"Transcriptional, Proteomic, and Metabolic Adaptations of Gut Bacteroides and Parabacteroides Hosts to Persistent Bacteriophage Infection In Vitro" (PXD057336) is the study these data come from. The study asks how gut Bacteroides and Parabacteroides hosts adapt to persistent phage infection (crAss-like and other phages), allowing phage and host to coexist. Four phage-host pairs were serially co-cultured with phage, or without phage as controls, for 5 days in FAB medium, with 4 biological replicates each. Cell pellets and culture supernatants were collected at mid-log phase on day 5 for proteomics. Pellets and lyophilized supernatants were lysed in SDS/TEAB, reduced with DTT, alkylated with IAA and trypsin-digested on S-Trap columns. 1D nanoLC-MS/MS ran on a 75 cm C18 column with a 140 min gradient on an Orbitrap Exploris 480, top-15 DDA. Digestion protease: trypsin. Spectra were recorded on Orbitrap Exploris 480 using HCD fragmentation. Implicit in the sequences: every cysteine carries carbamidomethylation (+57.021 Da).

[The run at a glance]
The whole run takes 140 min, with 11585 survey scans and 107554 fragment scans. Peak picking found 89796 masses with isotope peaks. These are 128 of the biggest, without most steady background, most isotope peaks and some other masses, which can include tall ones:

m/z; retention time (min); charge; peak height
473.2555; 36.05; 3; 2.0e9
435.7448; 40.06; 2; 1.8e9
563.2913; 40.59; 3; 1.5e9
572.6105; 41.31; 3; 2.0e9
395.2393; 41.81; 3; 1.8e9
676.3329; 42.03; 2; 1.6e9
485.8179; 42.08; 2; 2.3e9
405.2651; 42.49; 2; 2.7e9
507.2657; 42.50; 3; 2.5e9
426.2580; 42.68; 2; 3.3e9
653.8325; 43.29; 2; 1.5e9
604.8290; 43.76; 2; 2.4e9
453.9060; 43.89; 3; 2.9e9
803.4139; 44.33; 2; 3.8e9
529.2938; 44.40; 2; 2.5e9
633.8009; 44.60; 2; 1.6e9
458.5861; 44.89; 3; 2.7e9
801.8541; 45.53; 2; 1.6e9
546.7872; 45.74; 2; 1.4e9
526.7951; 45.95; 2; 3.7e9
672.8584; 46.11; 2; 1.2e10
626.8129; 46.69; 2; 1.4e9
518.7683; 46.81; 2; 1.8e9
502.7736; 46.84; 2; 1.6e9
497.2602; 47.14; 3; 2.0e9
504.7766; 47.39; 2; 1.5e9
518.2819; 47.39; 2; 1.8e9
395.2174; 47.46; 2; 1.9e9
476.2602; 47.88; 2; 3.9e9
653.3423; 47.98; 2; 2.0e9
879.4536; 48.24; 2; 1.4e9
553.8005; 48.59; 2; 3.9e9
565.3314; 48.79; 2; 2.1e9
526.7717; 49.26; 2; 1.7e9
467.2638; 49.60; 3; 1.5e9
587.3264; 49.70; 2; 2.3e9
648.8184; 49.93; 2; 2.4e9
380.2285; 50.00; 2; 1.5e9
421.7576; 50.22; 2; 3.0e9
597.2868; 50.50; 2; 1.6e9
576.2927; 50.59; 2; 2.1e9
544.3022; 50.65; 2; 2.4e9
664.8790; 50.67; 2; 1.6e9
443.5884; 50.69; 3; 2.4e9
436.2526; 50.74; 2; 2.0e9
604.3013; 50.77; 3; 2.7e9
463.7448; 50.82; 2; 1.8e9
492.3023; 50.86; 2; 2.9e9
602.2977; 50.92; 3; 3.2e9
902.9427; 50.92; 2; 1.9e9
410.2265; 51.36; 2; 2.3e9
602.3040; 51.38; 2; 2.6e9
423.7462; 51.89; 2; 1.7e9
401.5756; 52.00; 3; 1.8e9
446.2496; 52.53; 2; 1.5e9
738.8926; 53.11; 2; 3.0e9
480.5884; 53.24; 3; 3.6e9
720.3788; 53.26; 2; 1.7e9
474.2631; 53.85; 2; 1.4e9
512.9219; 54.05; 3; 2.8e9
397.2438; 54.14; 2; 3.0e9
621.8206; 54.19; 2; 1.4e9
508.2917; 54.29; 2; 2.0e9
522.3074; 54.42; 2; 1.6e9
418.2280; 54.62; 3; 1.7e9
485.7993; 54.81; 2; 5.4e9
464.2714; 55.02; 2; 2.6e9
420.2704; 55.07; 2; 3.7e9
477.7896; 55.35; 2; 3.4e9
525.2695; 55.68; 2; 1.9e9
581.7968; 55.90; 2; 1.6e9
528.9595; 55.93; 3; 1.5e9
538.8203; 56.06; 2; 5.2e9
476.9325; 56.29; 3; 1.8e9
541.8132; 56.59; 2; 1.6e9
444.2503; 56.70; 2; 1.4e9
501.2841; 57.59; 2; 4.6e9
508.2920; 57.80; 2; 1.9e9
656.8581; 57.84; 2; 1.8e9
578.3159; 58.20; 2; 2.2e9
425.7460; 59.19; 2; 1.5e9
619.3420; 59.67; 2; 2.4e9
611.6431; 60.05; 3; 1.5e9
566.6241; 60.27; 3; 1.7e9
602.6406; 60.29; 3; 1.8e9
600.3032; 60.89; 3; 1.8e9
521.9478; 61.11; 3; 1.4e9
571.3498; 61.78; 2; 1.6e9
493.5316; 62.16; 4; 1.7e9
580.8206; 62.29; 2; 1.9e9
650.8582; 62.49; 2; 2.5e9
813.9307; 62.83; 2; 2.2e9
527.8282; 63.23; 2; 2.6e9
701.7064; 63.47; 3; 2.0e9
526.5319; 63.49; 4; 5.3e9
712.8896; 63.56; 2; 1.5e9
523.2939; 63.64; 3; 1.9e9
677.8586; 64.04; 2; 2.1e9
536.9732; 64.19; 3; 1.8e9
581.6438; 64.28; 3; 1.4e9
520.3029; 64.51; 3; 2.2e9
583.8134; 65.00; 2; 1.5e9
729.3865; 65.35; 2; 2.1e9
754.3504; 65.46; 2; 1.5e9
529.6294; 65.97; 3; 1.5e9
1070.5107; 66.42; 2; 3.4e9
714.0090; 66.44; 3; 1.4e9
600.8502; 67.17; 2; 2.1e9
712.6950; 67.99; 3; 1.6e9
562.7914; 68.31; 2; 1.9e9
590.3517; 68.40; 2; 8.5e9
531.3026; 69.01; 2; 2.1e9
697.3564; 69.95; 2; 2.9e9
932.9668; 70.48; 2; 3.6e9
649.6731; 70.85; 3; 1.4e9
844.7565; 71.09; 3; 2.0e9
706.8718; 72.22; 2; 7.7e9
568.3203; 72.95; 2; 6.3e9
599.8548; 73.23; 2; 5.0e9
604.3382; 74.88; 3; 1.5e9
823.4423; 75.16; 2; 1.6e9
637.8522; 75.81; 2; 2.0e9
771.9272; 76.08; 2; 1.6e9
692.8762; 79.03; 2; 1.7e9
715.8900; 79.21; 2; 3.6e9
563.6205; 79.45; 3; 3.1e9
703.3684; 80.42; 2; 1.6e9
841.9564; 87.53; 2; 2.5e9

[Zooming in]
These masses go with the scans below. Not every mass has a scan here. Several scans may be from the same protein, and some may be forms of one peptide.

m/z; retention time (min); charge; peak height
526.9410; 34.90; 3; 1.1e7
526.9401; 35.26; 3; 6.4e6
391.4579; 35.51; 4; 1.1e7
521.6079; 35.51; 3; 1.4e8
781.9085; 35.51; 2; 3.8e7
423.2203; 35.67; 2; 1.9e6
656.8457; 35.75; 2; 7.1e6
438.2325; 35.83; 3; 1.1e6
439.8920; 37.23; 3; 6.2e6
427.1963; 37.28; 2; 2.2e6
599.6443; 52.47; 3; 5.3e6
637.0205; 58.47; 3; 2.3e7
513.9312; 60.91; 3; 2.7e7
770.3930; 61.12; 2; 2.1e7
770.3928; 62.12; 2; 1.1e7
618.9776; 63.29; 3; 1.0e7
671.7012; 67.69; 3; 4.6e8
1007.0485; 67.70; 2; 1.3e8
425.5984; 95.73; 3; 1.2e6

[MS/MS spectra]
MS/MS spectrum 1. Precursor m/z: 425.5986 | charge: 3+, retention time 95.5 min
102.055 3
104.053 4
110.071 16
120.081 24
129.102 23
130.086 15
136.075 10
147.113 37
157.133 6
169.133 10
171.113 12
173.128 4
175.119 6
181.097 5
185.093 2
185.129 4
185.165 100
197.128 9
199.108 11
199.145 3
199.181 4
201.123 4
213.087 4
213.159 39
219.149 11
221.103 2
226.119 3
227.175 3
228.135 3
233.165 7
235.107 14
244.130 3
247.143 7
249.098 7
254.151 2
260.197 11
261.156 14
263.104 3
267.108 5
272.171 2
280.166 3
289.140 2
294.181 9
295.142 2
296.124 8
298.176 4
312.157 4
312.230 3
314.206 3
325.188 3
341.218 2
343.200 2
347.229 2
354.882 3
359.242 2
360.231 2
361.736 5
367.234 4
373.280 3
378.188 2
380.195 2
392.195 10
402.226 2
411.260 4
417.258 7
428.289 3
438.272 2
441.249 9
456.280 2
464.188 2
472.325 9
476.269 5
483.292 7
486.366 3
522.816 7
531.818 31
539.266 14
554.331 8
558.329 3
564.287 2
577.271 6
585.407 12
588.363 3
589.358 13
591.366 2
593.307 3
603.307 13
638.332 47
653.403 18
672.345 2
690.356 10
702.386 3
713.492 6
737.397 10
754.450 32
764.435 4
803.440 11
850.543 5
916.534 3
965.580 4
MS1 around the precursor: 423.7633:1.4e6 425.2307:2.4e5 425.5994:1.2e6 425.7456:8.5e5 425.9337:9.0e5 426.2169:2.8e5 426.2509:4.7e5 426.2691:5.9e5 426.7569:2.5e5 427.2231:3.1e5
Interpretation: VLPDHNLLLIK
Conf.: 99%
Other candidates: none found
Labelled peaks:
110.071  imm. H
129.102  y1-H2O
130.086  y1-NH3
147.113  y1
185.165  a2
213.159  b2
260.197  y2
341.218  internal NLL
354.882  y9+++
373.280  y3
464.188  internal PDHN
483.292  y8++
486.366  y4
522.816  y9-H2O++
531.818  y9++
577.271  internal PDHNL
588.363  y10++
690.356  internal PDHNLL
713.492  y6
850.543  y7
965.580  y8

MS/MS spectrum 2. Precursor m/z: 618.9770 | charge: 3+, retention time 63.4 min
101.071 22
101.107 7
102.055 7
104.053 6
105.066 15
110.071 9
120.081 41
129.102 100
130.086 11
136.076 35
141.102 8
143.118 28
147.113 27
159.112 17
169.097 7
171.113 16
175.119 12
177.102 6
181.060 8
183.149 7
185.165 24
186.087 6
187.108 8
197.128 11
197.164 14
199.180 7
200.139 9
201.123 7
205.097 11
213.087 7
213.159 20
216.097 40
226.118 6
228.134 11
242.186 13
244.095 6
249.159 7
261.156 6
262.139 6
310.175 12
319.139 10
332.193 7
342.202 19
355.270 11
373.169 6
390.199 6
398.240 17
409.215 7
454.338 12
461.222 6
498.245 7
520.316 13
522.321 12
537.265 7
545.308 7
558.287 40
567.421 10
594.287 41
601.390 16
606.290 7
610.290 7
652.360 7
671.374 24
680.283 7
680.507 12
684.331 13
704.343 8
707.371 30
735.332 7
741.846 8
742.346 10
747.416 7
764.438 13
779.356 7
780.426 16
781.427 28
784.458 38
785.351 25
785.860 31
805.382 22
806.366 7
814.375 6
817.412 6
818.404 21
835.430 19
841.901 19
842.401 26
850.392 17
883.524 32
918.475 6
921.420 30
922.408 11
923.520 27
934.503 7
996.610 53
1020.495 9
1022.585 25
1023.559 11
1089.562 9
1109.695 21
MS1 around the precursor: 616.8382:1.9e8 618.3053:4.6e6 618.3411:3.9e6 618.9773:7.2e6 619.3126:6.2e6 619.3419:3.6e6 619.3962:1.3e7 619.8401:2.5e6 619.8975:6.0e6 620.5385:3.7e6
Interpretation: SVEKDGYAAVQLGFQDK
Conf.: 99%
Other candidates: none found
Labelled peaks:
101.071  imm. Q
101.107  imm. K
102.055  imm. E
120.081  imm. F
129.102  y1-H2O
130.086  y1-NH3
136.076  imm. Y
147.113  y1
159.112  a2
169.097  b2-H2O
187.108  b2
262.139  y2
373.169  y3-NH3
390.199  y3
398.240  internal VQLG
409.215  y7-H2O++
461.222  b9++
537.265  y4
594.287  y5
707.371  y6
779.356  b7
817.412  y7-H2O
818.404  y7-NH3
835.430  y7
850.392  b8
921.420  b9
934.503  y8
1020.495  b10
Probable second peptide in the scan: KLLVILPEANK [z=2] - b2 242.186, y2 261.156, y3 332.193, b3 355.270, b4 454.338, y5 558.287, b5 567.421, y6 671.374, b6 680.507, y7 784.458, y8 883.524, y9 996.610, y10 1109.695

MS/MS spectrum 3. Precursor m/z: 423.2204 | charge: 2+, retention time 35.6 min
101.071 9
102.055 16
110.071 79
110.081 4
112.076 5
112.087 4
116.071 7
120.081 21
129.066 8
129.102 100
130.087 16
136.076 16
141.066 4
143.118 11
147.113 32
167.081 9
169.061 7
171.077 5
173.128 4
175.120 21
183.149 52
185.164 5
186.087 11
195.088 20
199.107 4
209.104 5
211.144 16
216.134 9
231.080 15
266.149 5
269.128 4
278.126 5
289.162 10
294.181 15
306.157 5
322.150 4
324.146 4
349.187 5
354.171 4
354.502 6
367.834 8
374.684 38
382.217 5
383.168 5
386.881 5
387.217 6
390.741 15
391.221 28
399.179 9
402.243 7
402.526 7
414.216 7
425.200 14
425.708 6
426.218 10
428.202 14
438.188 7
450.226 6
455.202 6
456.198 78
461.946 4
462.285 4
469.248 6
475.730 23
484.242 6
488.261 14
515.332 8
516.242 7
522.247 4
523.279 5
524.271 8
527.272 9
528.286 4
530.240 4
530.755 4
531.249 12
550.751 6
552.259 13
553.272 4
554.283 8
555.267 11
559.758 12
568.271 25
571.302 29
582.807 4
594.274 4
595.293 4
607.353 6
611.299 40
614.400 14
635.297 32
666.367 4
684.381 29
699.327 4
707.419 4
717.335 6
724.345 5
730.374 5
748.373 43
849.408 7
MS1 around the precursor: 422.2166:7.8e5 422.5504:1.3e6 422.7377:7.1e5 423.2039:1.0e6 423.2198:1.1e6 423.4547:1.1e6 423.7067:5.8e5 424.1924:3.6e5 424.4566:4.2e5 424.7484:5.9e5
Interpretation: PLM(ox)GHFK
Conf.: 98%
Other candidates: none found
Labelled peaks:
110.071  imm. H
120.081  imm. F
129.102  y1-H2O
130.087  y1-NH3
147.113  y1
183.149  a2
211.144  b2
294.181  y2
391.221  precursor-CH4SO++
414.216  precursor-H2O++
488.261  y4
552.259  b5
571.302  y5-CH4SO
635.297  y5
684.381  y6-CH4SO
699.327  b6
748.373  y6

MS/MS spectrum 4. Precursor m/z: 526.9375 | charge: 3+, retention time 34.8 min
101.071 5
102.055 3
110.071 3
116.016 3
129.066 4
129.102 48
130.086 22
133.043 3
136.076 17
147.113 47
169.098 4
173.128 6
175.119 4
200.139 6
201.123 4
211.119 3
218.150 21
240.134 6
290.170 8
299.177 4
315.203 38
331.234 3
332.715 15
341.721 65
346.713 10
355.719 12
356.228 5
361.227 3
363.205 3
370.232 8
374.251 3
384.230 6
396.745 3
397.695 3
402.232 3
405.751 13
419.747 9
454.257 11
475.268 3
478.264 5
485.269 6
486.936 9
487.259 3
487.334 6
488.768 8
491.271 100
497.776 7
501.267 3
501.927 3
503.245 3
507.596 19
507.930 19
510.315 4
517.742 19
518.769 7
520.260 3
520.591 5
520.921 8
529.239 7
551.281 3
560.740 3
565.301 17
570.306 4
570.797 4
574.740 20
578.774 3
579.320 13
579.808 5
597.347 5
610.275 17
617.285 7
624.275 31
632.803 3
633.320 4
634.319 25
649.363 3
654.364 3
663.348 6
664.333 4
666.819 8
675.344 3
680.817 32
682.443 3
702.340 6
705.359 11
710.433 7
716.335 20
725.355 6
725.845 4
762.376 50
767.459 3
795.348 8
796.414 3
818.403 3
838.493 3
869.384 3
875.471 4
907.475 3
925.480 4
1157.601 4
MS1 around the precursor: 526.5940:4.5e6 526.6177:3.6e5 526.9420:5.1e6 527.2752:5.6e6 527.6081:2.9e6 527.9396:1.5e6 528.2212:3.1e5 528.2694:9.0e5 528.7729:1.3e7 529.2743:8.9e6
Interpretation: no reliable match

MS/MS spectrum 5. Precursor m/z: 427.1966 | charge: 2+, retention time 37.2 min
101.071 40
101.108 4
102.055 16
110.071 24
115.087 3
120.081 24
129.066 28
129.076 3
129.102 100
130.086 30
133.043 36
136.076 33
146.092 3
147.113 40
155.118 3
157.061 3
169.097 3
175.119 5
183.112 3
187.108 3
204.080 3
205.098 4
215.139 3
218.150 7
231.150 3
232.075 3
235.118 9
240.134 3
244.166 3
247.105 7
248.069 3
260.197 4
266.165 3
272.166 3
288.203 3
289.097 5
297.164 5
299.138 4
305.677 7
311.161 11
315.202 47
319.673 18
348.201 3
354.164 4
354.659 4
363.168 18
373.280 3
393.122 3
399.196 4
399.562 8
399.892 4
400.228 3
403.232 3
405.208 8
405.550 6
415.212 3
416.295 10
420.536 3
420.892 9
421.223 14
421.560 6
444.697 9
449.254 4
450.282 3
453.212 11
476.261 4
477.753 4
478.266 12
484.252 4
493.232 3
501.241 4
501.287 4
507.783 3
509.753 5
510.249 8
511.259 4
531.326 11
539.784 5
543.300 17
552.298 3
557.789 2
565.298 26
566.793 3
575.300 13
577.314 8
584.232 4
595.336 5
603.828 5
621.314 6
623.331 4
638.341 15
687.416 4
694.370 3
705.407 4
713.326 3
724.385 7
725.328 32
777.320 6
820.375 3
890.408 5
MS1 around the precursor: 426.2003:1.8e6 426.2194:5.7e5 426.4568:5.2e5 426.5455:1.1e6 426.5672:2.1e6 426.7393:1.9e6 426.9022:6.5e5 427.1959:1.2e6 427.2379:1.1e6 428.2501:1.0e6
Interpretation: GACSYPAK
Conf.: 99%
Other candidates: none found
Labelled peaks:
101.071  a2
101.108  imm. K
129.066  b2
129.102  y1-H2O
130.086  y1-NH3
133.043  imm. C(cam)
136.076  imm. Y
147.113  y1
218.150  y2
289.097  b3
315.202  y3
354.164  y6-H2O++
354.659  y6-NH3++
363.168  y6++
478.266  y4
565.298  y5
725.328  y6

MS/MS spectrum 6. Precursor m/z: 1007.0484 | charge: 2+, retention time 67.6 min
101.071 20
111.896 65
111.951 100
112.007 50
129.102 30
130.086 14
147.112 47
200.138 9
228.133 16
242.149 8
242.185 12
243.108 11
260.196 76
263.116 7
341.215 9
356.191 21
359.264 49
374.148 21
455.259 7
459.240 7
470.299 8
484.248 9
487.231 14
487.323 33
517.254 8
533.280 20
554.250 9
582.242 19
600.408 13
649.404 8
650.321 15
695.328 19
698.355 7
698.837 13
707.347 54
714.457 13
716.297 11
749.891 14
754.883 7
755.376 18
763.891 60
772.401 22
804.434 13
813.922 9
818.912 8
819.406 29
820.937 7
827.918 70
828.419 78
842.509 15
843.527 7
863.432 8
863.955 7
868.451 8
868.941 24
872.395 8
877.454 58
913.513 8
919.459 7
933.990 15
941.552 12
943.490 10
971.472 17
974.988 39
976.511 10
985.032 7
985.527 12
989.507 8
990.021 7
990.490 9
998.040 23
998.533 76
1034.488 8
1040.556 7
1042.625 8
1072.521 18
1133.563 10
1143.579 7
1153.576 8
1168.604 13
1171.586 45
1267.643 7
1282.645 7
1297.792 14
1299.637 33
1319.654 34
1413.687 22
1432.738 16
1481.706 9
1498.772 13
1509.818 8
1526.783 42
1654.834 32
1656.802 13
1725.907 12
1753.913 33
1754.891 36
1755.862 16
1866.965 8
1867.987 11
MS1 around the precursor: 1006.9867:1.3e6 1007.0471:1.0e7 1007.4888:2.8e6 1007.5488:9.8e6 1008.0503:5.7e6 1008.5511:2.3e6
Interpretation: MGGQLGGDRVTVQNLQVLK
Conf.: 99%
Other candidates: none found
Labelled peaks:
101.071  imm. Q
129.102  y1-H2O
130.086  y1-NH3
147.112  y1
200.138  internal VQ-CO
228.133  internal VQ
242.149  internal QL
242.185  y2-H2O
243.108  internal QN
260.196  y2
341.215  internal LQV
356.191  internal QNL
359.264  y3
374.148  b4
455.259  internal VQNL
459.240  a5
470.299  y4-NH3
484.248  internal QNLQ
487.231  b5
487.323  y4
600.408  y5
649.404  y11++
650.321  b13++
698.837  b14-NH3++
707.347  b14++
714.457  y6
716.297  b8
754.883  b15-H2O++
755.376  b15-NH3++
763.891  b15++
818.912  b16-H2O++
819.406  b16-NH3++
827.918  b16++
828.419  b16++ iso1
842.509  y7
868.451  b17-H2O++
868.941  b17-NH3++
872.395  b9
877.454  b17++
933.990  b18++
971.472  b10
998.040  precursor-H2O++
998.533  precursor-NH3++
1042.625  y9
1072.521  b11
1153.576  b12-H2O
1171.586  b12
1297.792  y11
1299.637  b13
1413.687  b14
1498.772  a15
1509.818  y14-NH3
1526.783  b15
1654.834  b16
1725.907  a17
1753.913  b17
1866.965  b18

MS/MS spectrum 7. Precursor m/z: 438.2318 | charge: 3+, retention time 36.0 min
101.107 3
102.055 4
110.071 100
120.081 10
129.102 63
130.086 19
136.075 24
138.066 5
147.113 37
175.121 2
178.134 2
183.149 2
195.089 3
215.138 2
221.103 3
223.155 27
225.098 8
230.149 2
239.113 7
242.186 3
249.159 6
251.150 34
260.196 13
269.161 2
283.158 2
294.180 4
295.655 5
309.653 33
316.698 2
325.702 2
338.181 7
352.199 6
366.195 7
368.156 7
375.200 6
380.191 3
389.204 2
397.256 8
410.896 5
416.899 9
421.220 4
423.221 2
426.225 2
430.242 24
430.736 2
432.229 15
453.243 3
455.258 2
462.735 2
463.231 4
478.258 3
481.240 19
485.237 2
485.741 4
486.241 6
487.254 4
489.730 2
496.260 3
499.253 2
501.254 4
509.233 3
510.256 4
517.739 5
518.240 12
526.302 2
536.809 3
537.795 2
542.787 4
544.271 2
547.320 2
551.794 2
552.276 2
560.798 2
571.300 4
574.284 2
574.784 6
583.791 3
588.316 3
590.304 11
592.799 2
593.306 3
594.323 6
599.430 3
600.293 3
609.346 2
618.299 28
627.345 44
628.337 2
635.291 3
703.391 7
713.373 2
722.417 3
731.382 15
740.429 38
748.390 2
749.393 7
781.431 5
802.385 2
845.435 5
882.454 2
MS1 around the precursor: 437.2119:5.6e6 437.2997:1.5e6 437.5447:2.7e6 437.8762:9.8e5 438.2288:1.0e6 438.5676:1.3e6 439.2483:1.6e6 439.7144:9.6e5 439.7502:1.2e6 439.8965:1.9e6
Compared with scan 3, the neutral mass is about 467.25 Da heavier. Recurring here: that scan's y1, y2, y5 and y6.
Interpretation: HTTKPLM(ox)GHFK
Conf.: 99%
Other candidates: none found
Labelled peaks:
101.107  imm. K
110.071  imm. H
120.081  imm. F
129.102  y1-H2O
130.086  y1-NH3
147.113  y1
221.103  b2-H2O
239.113  b2
283.158  b5++
294.180  y2
416.899  precursor-CH4SO+++
423.221  y7++
432.229  precursor-H2O+++
501.254  b9-H2O++
510.256  b9++
537.795  y9++
571.300  y5-CH4SO
574.784  b10-H2O++
583.791  b10++
588.316  y10++
635.291  y5
748.390  y6
781.431  y7-CH4SO
845.435  y7
882.454  b8

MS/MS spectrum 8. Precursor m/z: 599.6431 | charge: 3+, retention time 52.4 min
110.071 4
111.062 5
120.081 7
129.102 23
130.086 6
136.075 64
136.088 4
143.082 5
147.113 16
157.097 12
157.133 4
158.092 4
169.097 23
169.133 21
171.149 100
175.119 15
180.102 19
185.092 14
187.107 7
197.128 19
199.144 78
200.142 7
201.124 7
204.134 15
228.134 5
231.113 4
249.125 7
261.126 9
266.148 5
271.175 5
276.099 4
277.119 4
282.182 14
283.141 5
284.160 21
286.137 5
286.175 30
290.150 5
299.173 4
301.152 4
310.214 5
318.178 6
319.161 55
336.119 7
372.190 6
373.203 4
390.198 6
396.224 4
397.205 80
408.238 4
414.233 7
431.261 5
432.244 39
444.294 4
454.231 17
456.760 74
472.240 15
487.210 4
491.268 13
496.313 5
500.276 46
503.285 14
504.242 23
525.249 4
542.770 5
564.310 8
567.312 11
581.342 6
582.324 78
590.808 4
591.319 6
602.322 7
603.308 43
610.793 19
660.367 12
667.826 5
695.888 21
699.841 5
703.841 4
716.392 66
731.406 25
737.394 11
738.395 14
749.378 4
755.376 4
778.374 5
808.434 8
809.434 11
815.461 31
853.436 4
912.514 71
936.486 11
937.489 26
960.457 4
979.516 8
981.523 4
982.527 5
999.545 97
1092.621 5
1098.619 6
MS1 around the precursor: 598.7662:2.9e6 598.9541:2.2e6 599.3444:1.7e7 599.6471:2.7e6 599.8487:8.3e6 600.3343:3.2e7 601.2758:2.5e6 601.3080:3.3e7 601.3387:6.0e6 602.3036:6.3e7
Interpretation: DGYAAVQLGFQDKKEK
Conf.: 90%
Other candidates: none found
Labelled peaks:
120.081  imm. F
129.102  y1-H2O
130.086  y1-NH3
136.075  imm. Y
147.113  y1
336.119  b3
602.322  y10-NH3++
660.367  y11++
695.888  y12++
731.406  y13++
979.516  y8
Probable second peptide in the scan: VVSPVLVNNEK [z=2] - b2 199.144, b3 286.175, y3 390.198, y4 504.242, y5 603.308, y6 716.392, y7 815.461, y8 912.514, y9 999.545, y10 1098.619

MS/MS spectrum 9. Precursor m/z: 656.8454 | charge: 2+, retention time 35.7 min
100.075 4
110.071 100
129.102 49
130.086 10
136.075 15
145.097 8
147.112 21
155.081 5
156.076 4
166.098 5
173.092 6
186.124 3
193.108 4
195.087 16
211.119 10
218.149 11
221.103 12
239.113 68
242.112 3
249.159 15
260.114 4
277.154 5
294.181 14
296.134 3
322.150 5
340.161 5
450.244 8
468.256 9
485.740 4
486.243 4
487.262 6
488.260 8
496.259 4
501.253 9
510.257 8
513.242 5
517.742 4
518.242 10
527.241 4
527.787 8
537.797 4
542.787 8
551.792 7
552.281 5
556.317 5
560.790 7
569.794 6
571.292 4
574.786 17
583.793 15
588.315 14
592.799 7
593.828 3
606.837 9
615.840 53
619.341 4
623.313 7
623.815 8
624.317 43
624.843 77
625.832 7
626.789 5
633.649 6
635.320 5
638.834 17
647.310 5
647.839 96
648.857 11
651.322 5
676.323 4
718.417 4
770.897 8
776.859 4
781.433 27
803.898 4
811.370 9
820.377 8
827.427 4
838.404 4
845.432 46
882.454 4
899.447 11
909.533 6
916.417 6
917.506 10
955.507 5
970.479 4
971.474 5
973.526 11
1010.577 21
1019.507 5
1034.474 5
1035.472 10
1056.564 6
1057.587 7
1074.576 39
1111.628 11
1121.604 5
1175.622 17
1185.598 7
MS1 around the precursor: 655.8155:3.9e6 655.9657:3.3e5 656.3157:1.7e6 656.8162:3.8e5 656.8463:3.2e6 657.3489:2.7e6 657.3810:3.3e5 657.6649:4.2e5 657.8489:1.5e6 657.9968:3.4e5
The same neutral mass as scan 7, in a different charge state and at about the same time. Shared peaks include scan 7's b8, b9++, b10++, y1, y2, y7, y9++ and y10++.
Interpretation: HTTKPLM(ox)GHFK
Conf.: 99%
Other candidates: none found
Labelled peaks:
110.071  imm. H
129.102  y1-H2O
130.086  y1-NH3
147.112  y1
195.087  internal GH
211.119  a2
221.103  b2-H2O
239.113  b2
277.154  y2-NH3
294.181  y2
322.150  b3-H2O
340.161  b3
450.244  b4-H2O
468.256  b4
487.262  y8++
488.260  y4
501.253  b9-H2O++
510.257  b9++
537.797  y9++
556.317  y10-CH4SO++
574.786  b10-H2O++
583.793  b10++
588.315  y10++
624.843  precursor-CH4SO++
647.839  precursor-H2O++
781.433  y7-CH4SO
845.432  y7
882.454  b8
909.533  y8-CH4SO
955.507  b9-CH4SO
973.526  y8
1010.577  y9-CH4SO
1019.507  b9
1056.564  y9-H2O
1074.576  y9
1111.628  y10-CH4SO
1175.622  y10

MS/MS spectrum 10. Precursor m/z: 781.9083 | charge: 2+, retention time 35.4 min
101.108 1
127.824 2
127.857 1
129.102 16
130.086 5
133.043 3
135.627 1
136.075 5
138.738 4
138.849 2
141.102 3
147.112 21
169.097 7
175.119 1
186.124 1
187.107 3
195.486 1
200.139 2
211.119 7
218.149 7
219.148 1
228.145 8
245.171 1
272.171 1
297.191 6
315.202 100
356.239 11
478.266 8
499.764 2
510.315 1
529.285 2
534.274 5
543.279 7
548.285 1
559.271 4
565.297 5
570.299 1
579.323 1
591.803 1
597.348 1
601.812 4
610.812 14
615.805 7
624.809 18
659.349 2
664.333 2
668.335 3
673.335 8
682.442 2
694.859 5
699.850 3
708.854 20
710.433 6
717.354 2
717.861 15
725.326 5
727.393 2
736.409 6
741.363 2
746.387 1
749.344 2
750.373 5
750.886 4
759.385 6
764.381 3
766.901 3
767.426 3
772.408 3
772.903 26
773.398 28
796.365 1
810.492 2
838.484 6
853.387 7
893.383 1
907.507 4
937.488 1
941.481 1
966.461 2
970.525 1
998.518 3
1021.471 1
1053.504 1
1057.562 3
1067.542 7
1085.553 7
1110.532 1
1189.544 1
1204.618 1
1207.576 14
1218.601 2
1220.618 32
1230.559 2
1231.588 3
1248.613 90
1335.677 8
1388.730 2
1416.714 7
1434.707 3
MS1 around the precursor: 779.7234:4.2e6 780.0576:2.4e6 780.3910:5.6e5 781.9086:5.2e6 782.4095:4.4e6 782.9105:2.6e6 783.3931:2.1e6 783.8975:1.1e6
Relative to scan 5, this peptide measures about 709.42 Da heavier. Recurring here: that scan's y1, y2, y3, y4, y5 and y6. Moved by the same mass: that scan's b2 to 838.484 (b9 here), b3 to 998.518 (b10 here).
Interpretation: ARKPGSIGACSYPAK
Conf.: 99%
Other candidates: none found
Labelled peaks:
101.108  imm. K
129.102  y1-H2O
130.086  y1-NH3
133.043  imm. C(cam)
136.075  imm. Y
141.102  internal PA-CO
147.112  y1
169.097  internal PA
200.139  y2-H2O
211.119  b2-NH3
218.149  y2
228.145  b2
297.191  y3-H2O
315.202  y3
356.239  b3
478.266  y4
499.764  b10++
510.315  b5
534.274  b11-H2O++
543.279  b11++
565.297  y5
597.348  b6
615.805  b12-H2O++
624.809  b12++
664.333  b13-H2O++
668.335  y13++
673.335  b13++
699.850  b14-H2O++
708.854  b14++
710.433  b7
725.326  y6
746.387  y14++
772.903  precursor-H2O++
773.398  precursor-NH3++
796.365  y7
810.492  a9
838.484  b9
853.387  y8
966.461  y9
970.525  a10
998.518  b10
1053.504  y10
1067.542  b11-H2O
1085.553  b11
1110.532  y11
1207.576  y12
1220.618  a12
1231.588  b12-NH3
1248.613  b12
1335.677  y13
1416.714  b14

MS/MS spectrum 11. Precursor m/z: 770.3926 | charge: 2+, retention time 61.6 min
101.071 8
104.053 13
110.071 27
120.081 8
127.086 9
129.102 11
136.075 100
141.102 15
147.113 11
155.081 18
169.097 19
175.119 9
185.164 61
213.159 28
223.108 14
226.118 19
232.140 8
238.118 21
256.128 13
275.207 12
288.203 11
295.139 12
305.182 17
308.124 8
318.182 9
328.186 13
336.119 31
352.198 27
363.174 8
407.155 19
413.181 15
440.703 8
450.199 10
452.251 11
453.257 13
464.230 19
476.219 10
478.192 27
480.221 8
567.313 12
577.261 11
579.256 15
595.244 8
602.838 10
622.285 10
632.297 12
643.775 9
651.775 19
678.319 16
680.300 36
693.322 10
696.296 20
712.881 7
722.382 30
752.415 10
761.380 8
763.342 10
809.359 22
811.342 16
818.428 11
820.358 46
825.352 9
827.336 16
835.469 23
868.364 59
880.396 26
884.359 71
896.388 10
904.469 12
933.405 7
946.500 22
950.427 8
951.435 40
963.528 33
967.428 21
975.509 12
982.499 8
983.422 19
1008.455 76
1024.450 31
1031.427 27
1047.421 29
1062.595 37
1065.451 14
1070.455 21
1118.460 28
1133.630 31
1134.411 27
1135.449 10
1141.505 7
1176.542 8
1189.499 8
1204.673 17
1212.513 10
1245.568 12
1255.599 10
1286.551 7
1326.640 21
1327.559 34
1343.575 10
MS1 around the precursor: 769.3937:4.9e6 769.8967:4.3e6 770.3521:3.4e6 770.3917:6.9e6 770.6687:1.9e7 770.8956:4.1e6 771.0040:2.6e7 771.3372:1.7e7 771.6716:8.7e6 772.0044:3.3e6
Against scan 8, the neutral mass is about 257.14 Da lighter. The peaks in common include that scan's b3 and y1. Shifted by that mass, divided by the ion's charge: scan 8's y8 to 722.382 (y6 here), y12++ to 567.313 (y10++ here), y13++ to 602.838 (y11++ here).
Interpretation: DGYAAVQLGFQDKK
Conf.: 99%
Other candidates: none found
Labelled peaks:
101.071  imm. Q
120.081  imm. F
129.102  y1-H2O
136.075  imm. Y
147.113  y1
275.207  y2
308.124  a3
318.182  internal LGF
336.119  b3
407.155  b4
450.199  a5
478.192  b5
567.313  y10++
577.261  b6
602.838  y11++
712.881  y13++
722.382  y6
835.469  y7
946.500  y8-NH3
963.528  y8
1062.595  y9
1133.630  y10
1204.673  y11
Probable second peptide in the scan: TLHPDNMAAGPASYGM(ox)TDTMGR [z=3] - y1 175.119, y2 232.140, b3 352.198, y4 464.230, y5 579.256, b6 678.319, y6 680.300, b7 809.359, y7 827.336, b8 880.396, y8 884.359, b9 951.435, b10 1008.455, y9 1047.421, b12 1176.542

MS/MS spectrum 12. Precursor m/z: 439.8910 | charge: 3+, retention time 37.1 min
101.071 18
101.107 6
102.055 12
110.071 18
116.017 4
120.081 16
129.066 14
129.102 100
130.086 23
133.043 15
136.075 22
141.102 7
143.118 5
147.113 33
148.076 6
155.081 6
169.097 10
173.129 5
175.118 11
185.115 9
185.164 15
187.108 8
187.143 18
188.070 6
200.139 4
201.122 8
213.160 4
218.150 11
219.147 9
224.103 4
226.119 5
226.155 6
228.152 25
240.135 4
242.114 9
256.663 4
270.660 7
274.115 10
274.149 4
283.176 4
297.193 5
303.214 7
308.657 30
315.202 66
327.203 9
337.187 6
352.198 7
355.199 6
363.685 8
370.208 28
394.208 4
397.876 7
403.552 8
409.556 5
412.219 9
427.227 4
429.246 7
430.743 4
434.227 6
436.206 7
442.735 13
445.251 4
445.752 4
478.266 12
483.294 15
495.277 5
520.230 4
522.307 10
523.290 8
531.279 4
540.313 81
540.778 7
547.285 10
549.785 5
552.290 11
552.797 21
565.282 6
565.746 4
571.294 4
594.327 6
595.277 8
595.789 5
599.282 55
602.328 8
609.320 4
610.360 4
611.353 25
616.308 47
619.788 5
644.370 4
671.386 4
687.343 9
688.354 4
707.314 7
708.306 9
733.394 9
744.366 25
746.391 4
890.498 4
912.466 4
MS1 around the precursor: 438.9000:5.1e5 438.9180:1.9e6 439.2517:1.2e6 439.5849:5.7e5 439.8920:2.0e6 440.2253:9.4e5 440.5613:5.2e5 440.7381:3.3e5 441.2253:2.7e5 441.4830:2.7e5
Compared with scan 10, the neutral mass is about 245.15 Da lighter. Shared peaks include scan 10's y1, y2, y3 and y4.
Interpretation: KPGSIGACS(-h2o)YPAK
Conf.: 90%
Other candidates: none found
Labelled peaks:
101.107  a1
129.102  y1-H2O
130.086  y1-NH3
133.043  imm. C(cam)
136.075  imm. Y
147.113  y1
200.139  y2-H2O
201.122  y2-NH3
218.150  y2
224.103  internal PGS-H2O
226.155  b2
242.114  internal PGS
270.660  b6++
274.149  y5++
283.176  b3
297.193  y3-H2O
315.202  y3
352.198  b4-H2O
355.199  internal PGSI
370.208  b4
412.219  internal PGSIG
478.266  y4
483.294  b5
522.307  b6-H2O
523.290  b6-NH3
540.313  b6
547.285  y5
594.327  b7-NH3
611.353  b7
707.314  y6

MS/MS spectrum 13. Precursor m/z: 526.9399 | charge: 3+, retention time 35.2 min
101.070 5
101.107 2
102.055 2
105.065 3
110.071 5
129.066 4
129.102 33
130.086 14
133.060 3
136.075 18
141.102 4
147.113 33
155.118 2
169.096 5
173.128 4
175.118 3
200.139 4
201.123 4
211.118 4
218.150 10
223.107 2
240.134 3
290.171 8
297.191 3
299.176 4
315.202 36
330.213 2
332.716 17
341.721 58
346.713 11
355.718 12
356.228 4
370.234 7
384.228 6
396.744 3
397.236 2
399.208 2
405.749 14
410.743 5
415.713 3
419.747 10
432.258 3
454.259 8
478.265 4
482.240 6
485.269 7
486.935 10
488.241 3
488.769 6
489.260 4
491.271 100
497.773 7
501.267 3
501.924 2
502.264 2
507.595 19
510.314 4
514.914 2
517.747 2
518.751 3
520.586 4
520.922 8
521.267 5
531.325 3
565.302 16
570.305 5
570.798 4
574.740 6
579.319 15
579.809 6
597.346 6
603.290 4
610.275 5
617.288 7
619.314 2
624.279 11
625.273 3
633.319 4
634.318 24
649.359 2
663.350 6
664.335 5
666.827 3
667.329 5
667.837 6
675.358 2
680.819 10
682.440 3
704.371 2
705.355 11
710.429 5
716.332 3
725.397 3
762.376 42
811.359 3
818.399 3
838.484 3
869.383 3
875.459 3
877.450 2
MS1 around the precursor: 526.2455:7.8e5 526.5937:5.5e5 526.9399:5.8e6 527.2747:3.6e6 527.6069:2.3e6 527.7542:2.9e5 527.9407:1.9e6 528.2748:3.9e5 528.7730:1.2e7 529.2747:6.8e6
Interpretation: no reliable match

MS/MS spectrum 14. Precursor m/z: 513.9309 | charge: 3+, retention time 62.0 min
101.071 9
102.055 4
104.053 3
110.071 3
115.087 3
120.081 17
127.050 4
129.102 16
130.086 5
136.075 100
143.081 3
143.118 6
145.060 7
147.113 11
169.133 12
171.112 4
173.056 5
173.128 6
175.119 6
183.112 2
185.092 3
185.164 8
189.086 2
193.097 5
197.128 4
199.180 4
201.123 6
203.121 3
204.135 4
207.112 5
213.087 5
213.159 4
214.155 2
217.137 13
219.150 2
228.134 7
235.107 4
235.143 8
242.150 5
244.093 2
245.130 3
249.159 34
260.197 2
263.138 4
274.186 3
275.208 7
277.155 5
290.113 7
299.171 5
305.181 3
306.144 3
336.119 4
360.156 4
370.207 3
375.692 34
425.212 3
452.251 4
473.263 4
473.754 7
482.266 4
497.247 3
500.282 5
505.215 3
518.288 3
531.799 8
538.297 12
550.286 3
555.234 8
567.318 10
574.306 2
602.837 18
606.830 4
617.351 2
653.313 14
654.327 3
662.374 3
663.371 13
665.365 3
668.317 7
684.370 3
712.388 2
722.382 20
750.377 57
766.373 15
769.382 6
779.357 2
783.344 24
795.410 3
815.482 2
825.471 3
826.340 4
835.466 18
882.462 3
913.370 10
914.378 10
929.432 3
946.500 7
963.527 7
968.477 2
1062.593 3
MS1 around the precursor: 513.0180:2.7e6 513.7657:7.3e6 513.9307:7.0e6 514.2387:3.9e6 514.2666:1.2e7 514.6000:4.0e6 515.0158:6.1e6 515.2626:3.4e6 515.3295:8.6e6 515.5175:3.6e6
Same neutral mass as scan 11, in a different charge state and at about the same time. Shared peaks include scan 11's y1, y2, y6, y7, y8, y9, y10++ and y11++.
Interpretation: DGYAAVQLGFQDKK
Conf.: 99%
Other candidates: none found
Labelled peaks:
101.071  imm. Q
120.081  imm. F
129.102  y1-H2O
130.086  y1-NH3
136.075  imm. Y
145.060  a2
147.113  y1
173.056  b2
242.150  internal AAV
275.208  y2
299.171  internal AVQ
306.144  internal YAA
336.119  b3
370.207  internal AAVQ
473.263  y8-H2O++
473.754  y8-NH3++
482.266  y8++
500.282  y4-H2O
518.288  y4
531.799  y9++
567.318  y10++
602.837  y11++
665.365  y5
684.370  y12++
722.382  y6
835.466  y7
946.500  y8-NH3
963.527  y8
1062.593  y9
Probable second peptide in the scan: LMDIGCYR [z=2] - y1 175.119, b2 245.130, b3 360.156, y4 555.234, y5 668.317, y6 783.344

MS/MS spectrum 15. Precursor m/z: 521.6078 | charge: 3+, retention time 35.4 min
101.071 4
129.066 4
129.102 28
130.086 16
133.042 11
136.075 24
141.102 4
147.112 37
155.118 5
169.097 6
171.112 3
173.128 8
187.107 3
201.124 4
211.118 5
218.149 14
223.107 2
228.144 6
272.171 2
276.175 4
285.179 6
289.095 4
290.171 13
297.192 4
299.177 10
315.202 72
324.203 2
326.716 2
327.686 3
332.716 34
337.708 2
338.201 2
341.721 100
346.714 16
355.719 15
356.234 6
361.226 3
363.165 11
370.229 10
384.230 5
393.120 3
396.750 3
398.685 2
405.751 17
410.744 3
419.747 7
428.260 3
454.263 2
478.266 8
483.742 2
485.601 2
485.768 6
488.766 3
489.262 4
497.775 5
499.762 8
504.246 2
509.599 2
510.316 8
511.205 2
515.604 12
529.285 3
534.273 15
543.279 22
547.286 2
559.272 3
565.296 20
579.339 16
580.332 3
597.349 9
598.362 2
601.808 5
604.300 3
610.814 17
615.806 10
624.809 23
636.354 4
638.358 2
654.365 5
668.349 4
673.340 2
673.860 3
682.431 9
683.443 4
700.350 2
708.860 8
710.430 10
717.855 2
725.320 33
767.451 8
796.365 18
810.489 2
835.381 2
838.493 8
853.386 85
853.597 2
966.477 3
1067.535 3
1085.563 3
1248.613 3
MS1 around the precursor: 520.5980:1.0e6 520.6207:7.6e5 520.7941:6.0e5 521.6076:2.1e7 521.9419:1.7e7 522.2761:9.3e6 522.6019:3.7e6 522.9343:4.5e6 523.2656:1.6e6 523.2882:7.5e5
Same neutral mass as scan 10, at another charge and at about the same time. The peaks in common include that scan's y3, y4, y5, y6, y7, y8, y9 and y13++.
Interpretation: ARKPGSIGACSYPAK
Conf.: 99%
Other candidates: none found
Labelled peaks:
101.071  internal GA-CO
129.066  internal GA
129.102  y1-H2O
130.086  y1-NH3
133.042  imm. C(cam)
136.075  imm. Y
141.102  internal PA-CO
147.112  y1
169.097  internal PA
171.112  internal IG
201.124  y2-NH3
211.118  b2-NH3
218.149  y2
228.144  b2
289.095  internal GAC
290.171  b6-H2O++
297.192  y3-H2O
299.177  b6++
315.202  y3
346.714  b7-H2O++
355.719  b7++
356.234  b3
363.165  y6++
384.230  b8++
398.685  y7++
410.744  b9-H2O++
419.747  b9++
478.266  y4
483.742  y9++
499.762  b10++
510.316  b5
515.604  precursor-H2O+++
534.273  b11-H2O++
543.279  b11++
547.286  y5-H2O
565.296  y5
579.339  b6-H2O
597.349  b6
604.300  y12++
615.806  b12-H2O++
624.809  b12++
668.349  y13++
673.340  b13++
682.431  a7
700.350  b14-NH3++
708.860  b14++
710.430  b7
725.320  y6
767.451  b8
796.365  y7
810.489  a9
835.381  y8-H2O
838.493  b9
853.386  y8
966.477  y9
1067.535  b11-H2O
1085.563  b11
1248.613  b12

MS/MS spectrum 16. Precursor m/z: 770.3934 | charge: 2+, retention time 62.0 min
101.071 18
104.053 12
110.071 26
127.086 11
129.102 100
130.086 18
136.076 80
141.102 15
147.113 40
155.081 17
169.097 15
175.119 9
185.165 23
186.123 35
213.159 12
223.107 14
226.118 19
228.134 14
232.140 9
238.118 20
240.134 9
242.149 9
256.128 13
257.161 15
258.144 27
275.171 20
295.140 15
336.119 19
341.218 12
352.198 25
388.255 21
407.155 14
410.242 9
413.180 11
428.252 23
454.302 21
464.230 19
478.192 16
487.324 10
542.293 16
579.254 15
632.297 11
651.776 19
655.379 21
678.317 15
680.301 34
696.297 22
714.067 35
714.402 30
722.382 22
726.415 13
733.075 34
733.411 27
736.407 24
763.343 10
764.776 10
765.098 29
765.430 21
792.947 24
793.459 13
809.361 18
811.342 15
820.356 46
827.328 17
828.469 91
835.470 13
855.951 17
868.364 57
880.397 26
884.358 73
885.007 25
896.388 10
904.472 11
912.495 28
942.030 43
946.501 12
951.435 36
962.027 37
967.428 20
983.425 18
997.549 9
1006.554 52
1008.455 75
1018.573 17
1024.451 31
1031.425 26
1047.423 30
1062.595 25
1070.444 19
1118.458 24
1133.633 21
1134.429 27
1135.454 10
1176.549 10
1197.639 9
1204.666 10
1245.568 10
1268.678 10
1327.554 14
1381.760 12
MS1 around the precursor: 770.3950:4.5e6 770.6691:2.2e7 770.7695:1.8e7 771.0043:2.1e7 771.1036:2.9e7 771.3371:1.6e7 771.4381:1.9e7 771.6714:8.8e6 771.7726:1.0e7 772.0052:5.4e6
The same neutral mass as scan 14, at another charge and at about the same time. The peaks in common include that scan's b3, y1, y6, y7 and y9.
Interpretation: DGYAAVQLGFQDKK
Conf.: 90%
Other candidates: none found
Labelled peaks:
101.071  imm. Q
129.102  y1-H2O
130.086  y1-NH3
136.076  imm. Y
147.113  y1
336.119  b3
407.155  b4
478.192  b5
722.382  y6
835.470  y7
946.501  y8-NH3
1062.595  y9
1133.633  y10
1204.666  y11
Probable second peptide in the scan: TLHPDNMAAGPASYGM(ox)TDTMGR [z=3] - y1 175.119, y2 232.140, b3 352.198, y4 464.230, y5 579.254, b6 678.317, y6 680.301, b7 809.361, b8 880.397, y8 884.358, b9 951.435, b10 1008.455, y9 1047.423, b12 1176.549

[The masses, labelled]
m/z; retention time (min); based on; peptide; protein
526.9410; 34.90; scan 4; unknown; -
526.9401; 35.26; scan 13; unknown; -
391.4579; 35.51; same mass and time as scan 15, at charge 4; ARKPGSIGACSYPAK; rplC
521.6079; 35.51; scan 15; ARKPGSIGACSYPAK; rplC
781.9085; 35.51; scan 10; ARKPGSIGACSYPAK; rplC
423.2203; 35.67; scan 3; PLM(ox)GHFK; rplC
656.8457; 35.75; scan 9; HTTKPLM(ox)GHFK; rplC
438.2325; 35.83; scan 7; HTTKPLM(ox)GHFK; rplC
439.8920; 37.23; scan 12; KPGSIGACS(-h2o)YPAK; rplC
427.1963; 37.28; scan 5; GACSYPAK; rplC
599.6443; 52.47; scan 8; DGYAAVQLGFQDKKEK; rplC
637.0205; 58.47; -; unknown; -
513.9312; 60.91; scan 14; DGYAAVQLGFQDKK; rplC
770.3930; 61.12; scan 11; DGYAAVQLGFQDKK; rplC
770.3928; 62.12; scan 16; DGYAAVQLGFQDKK; rplC
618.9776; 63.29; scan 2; SVEKDGYAAVQLGFQDK; rplC
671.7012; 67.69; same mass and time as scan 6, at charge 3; MGGQLGGDRVTVQNLQVLK; rplC
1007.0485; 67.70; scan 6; MGGQLGGDRVTVQNLQVLK; rplC
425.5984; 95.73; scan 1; VLPDHNLLLIK; rplC

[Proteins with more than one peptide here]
- Scans 1, 2, 3, 5, 6, 7, 8, 9, 10, 11, 12, 14, 15 and 16: 10 peptides of Large ribosomal subunit protein uL3 (rplC, A0A139L2X3, Bacteroides intestinalis). These scans cover residues 39-69, 140-154 and 161-190 of its 205 residues.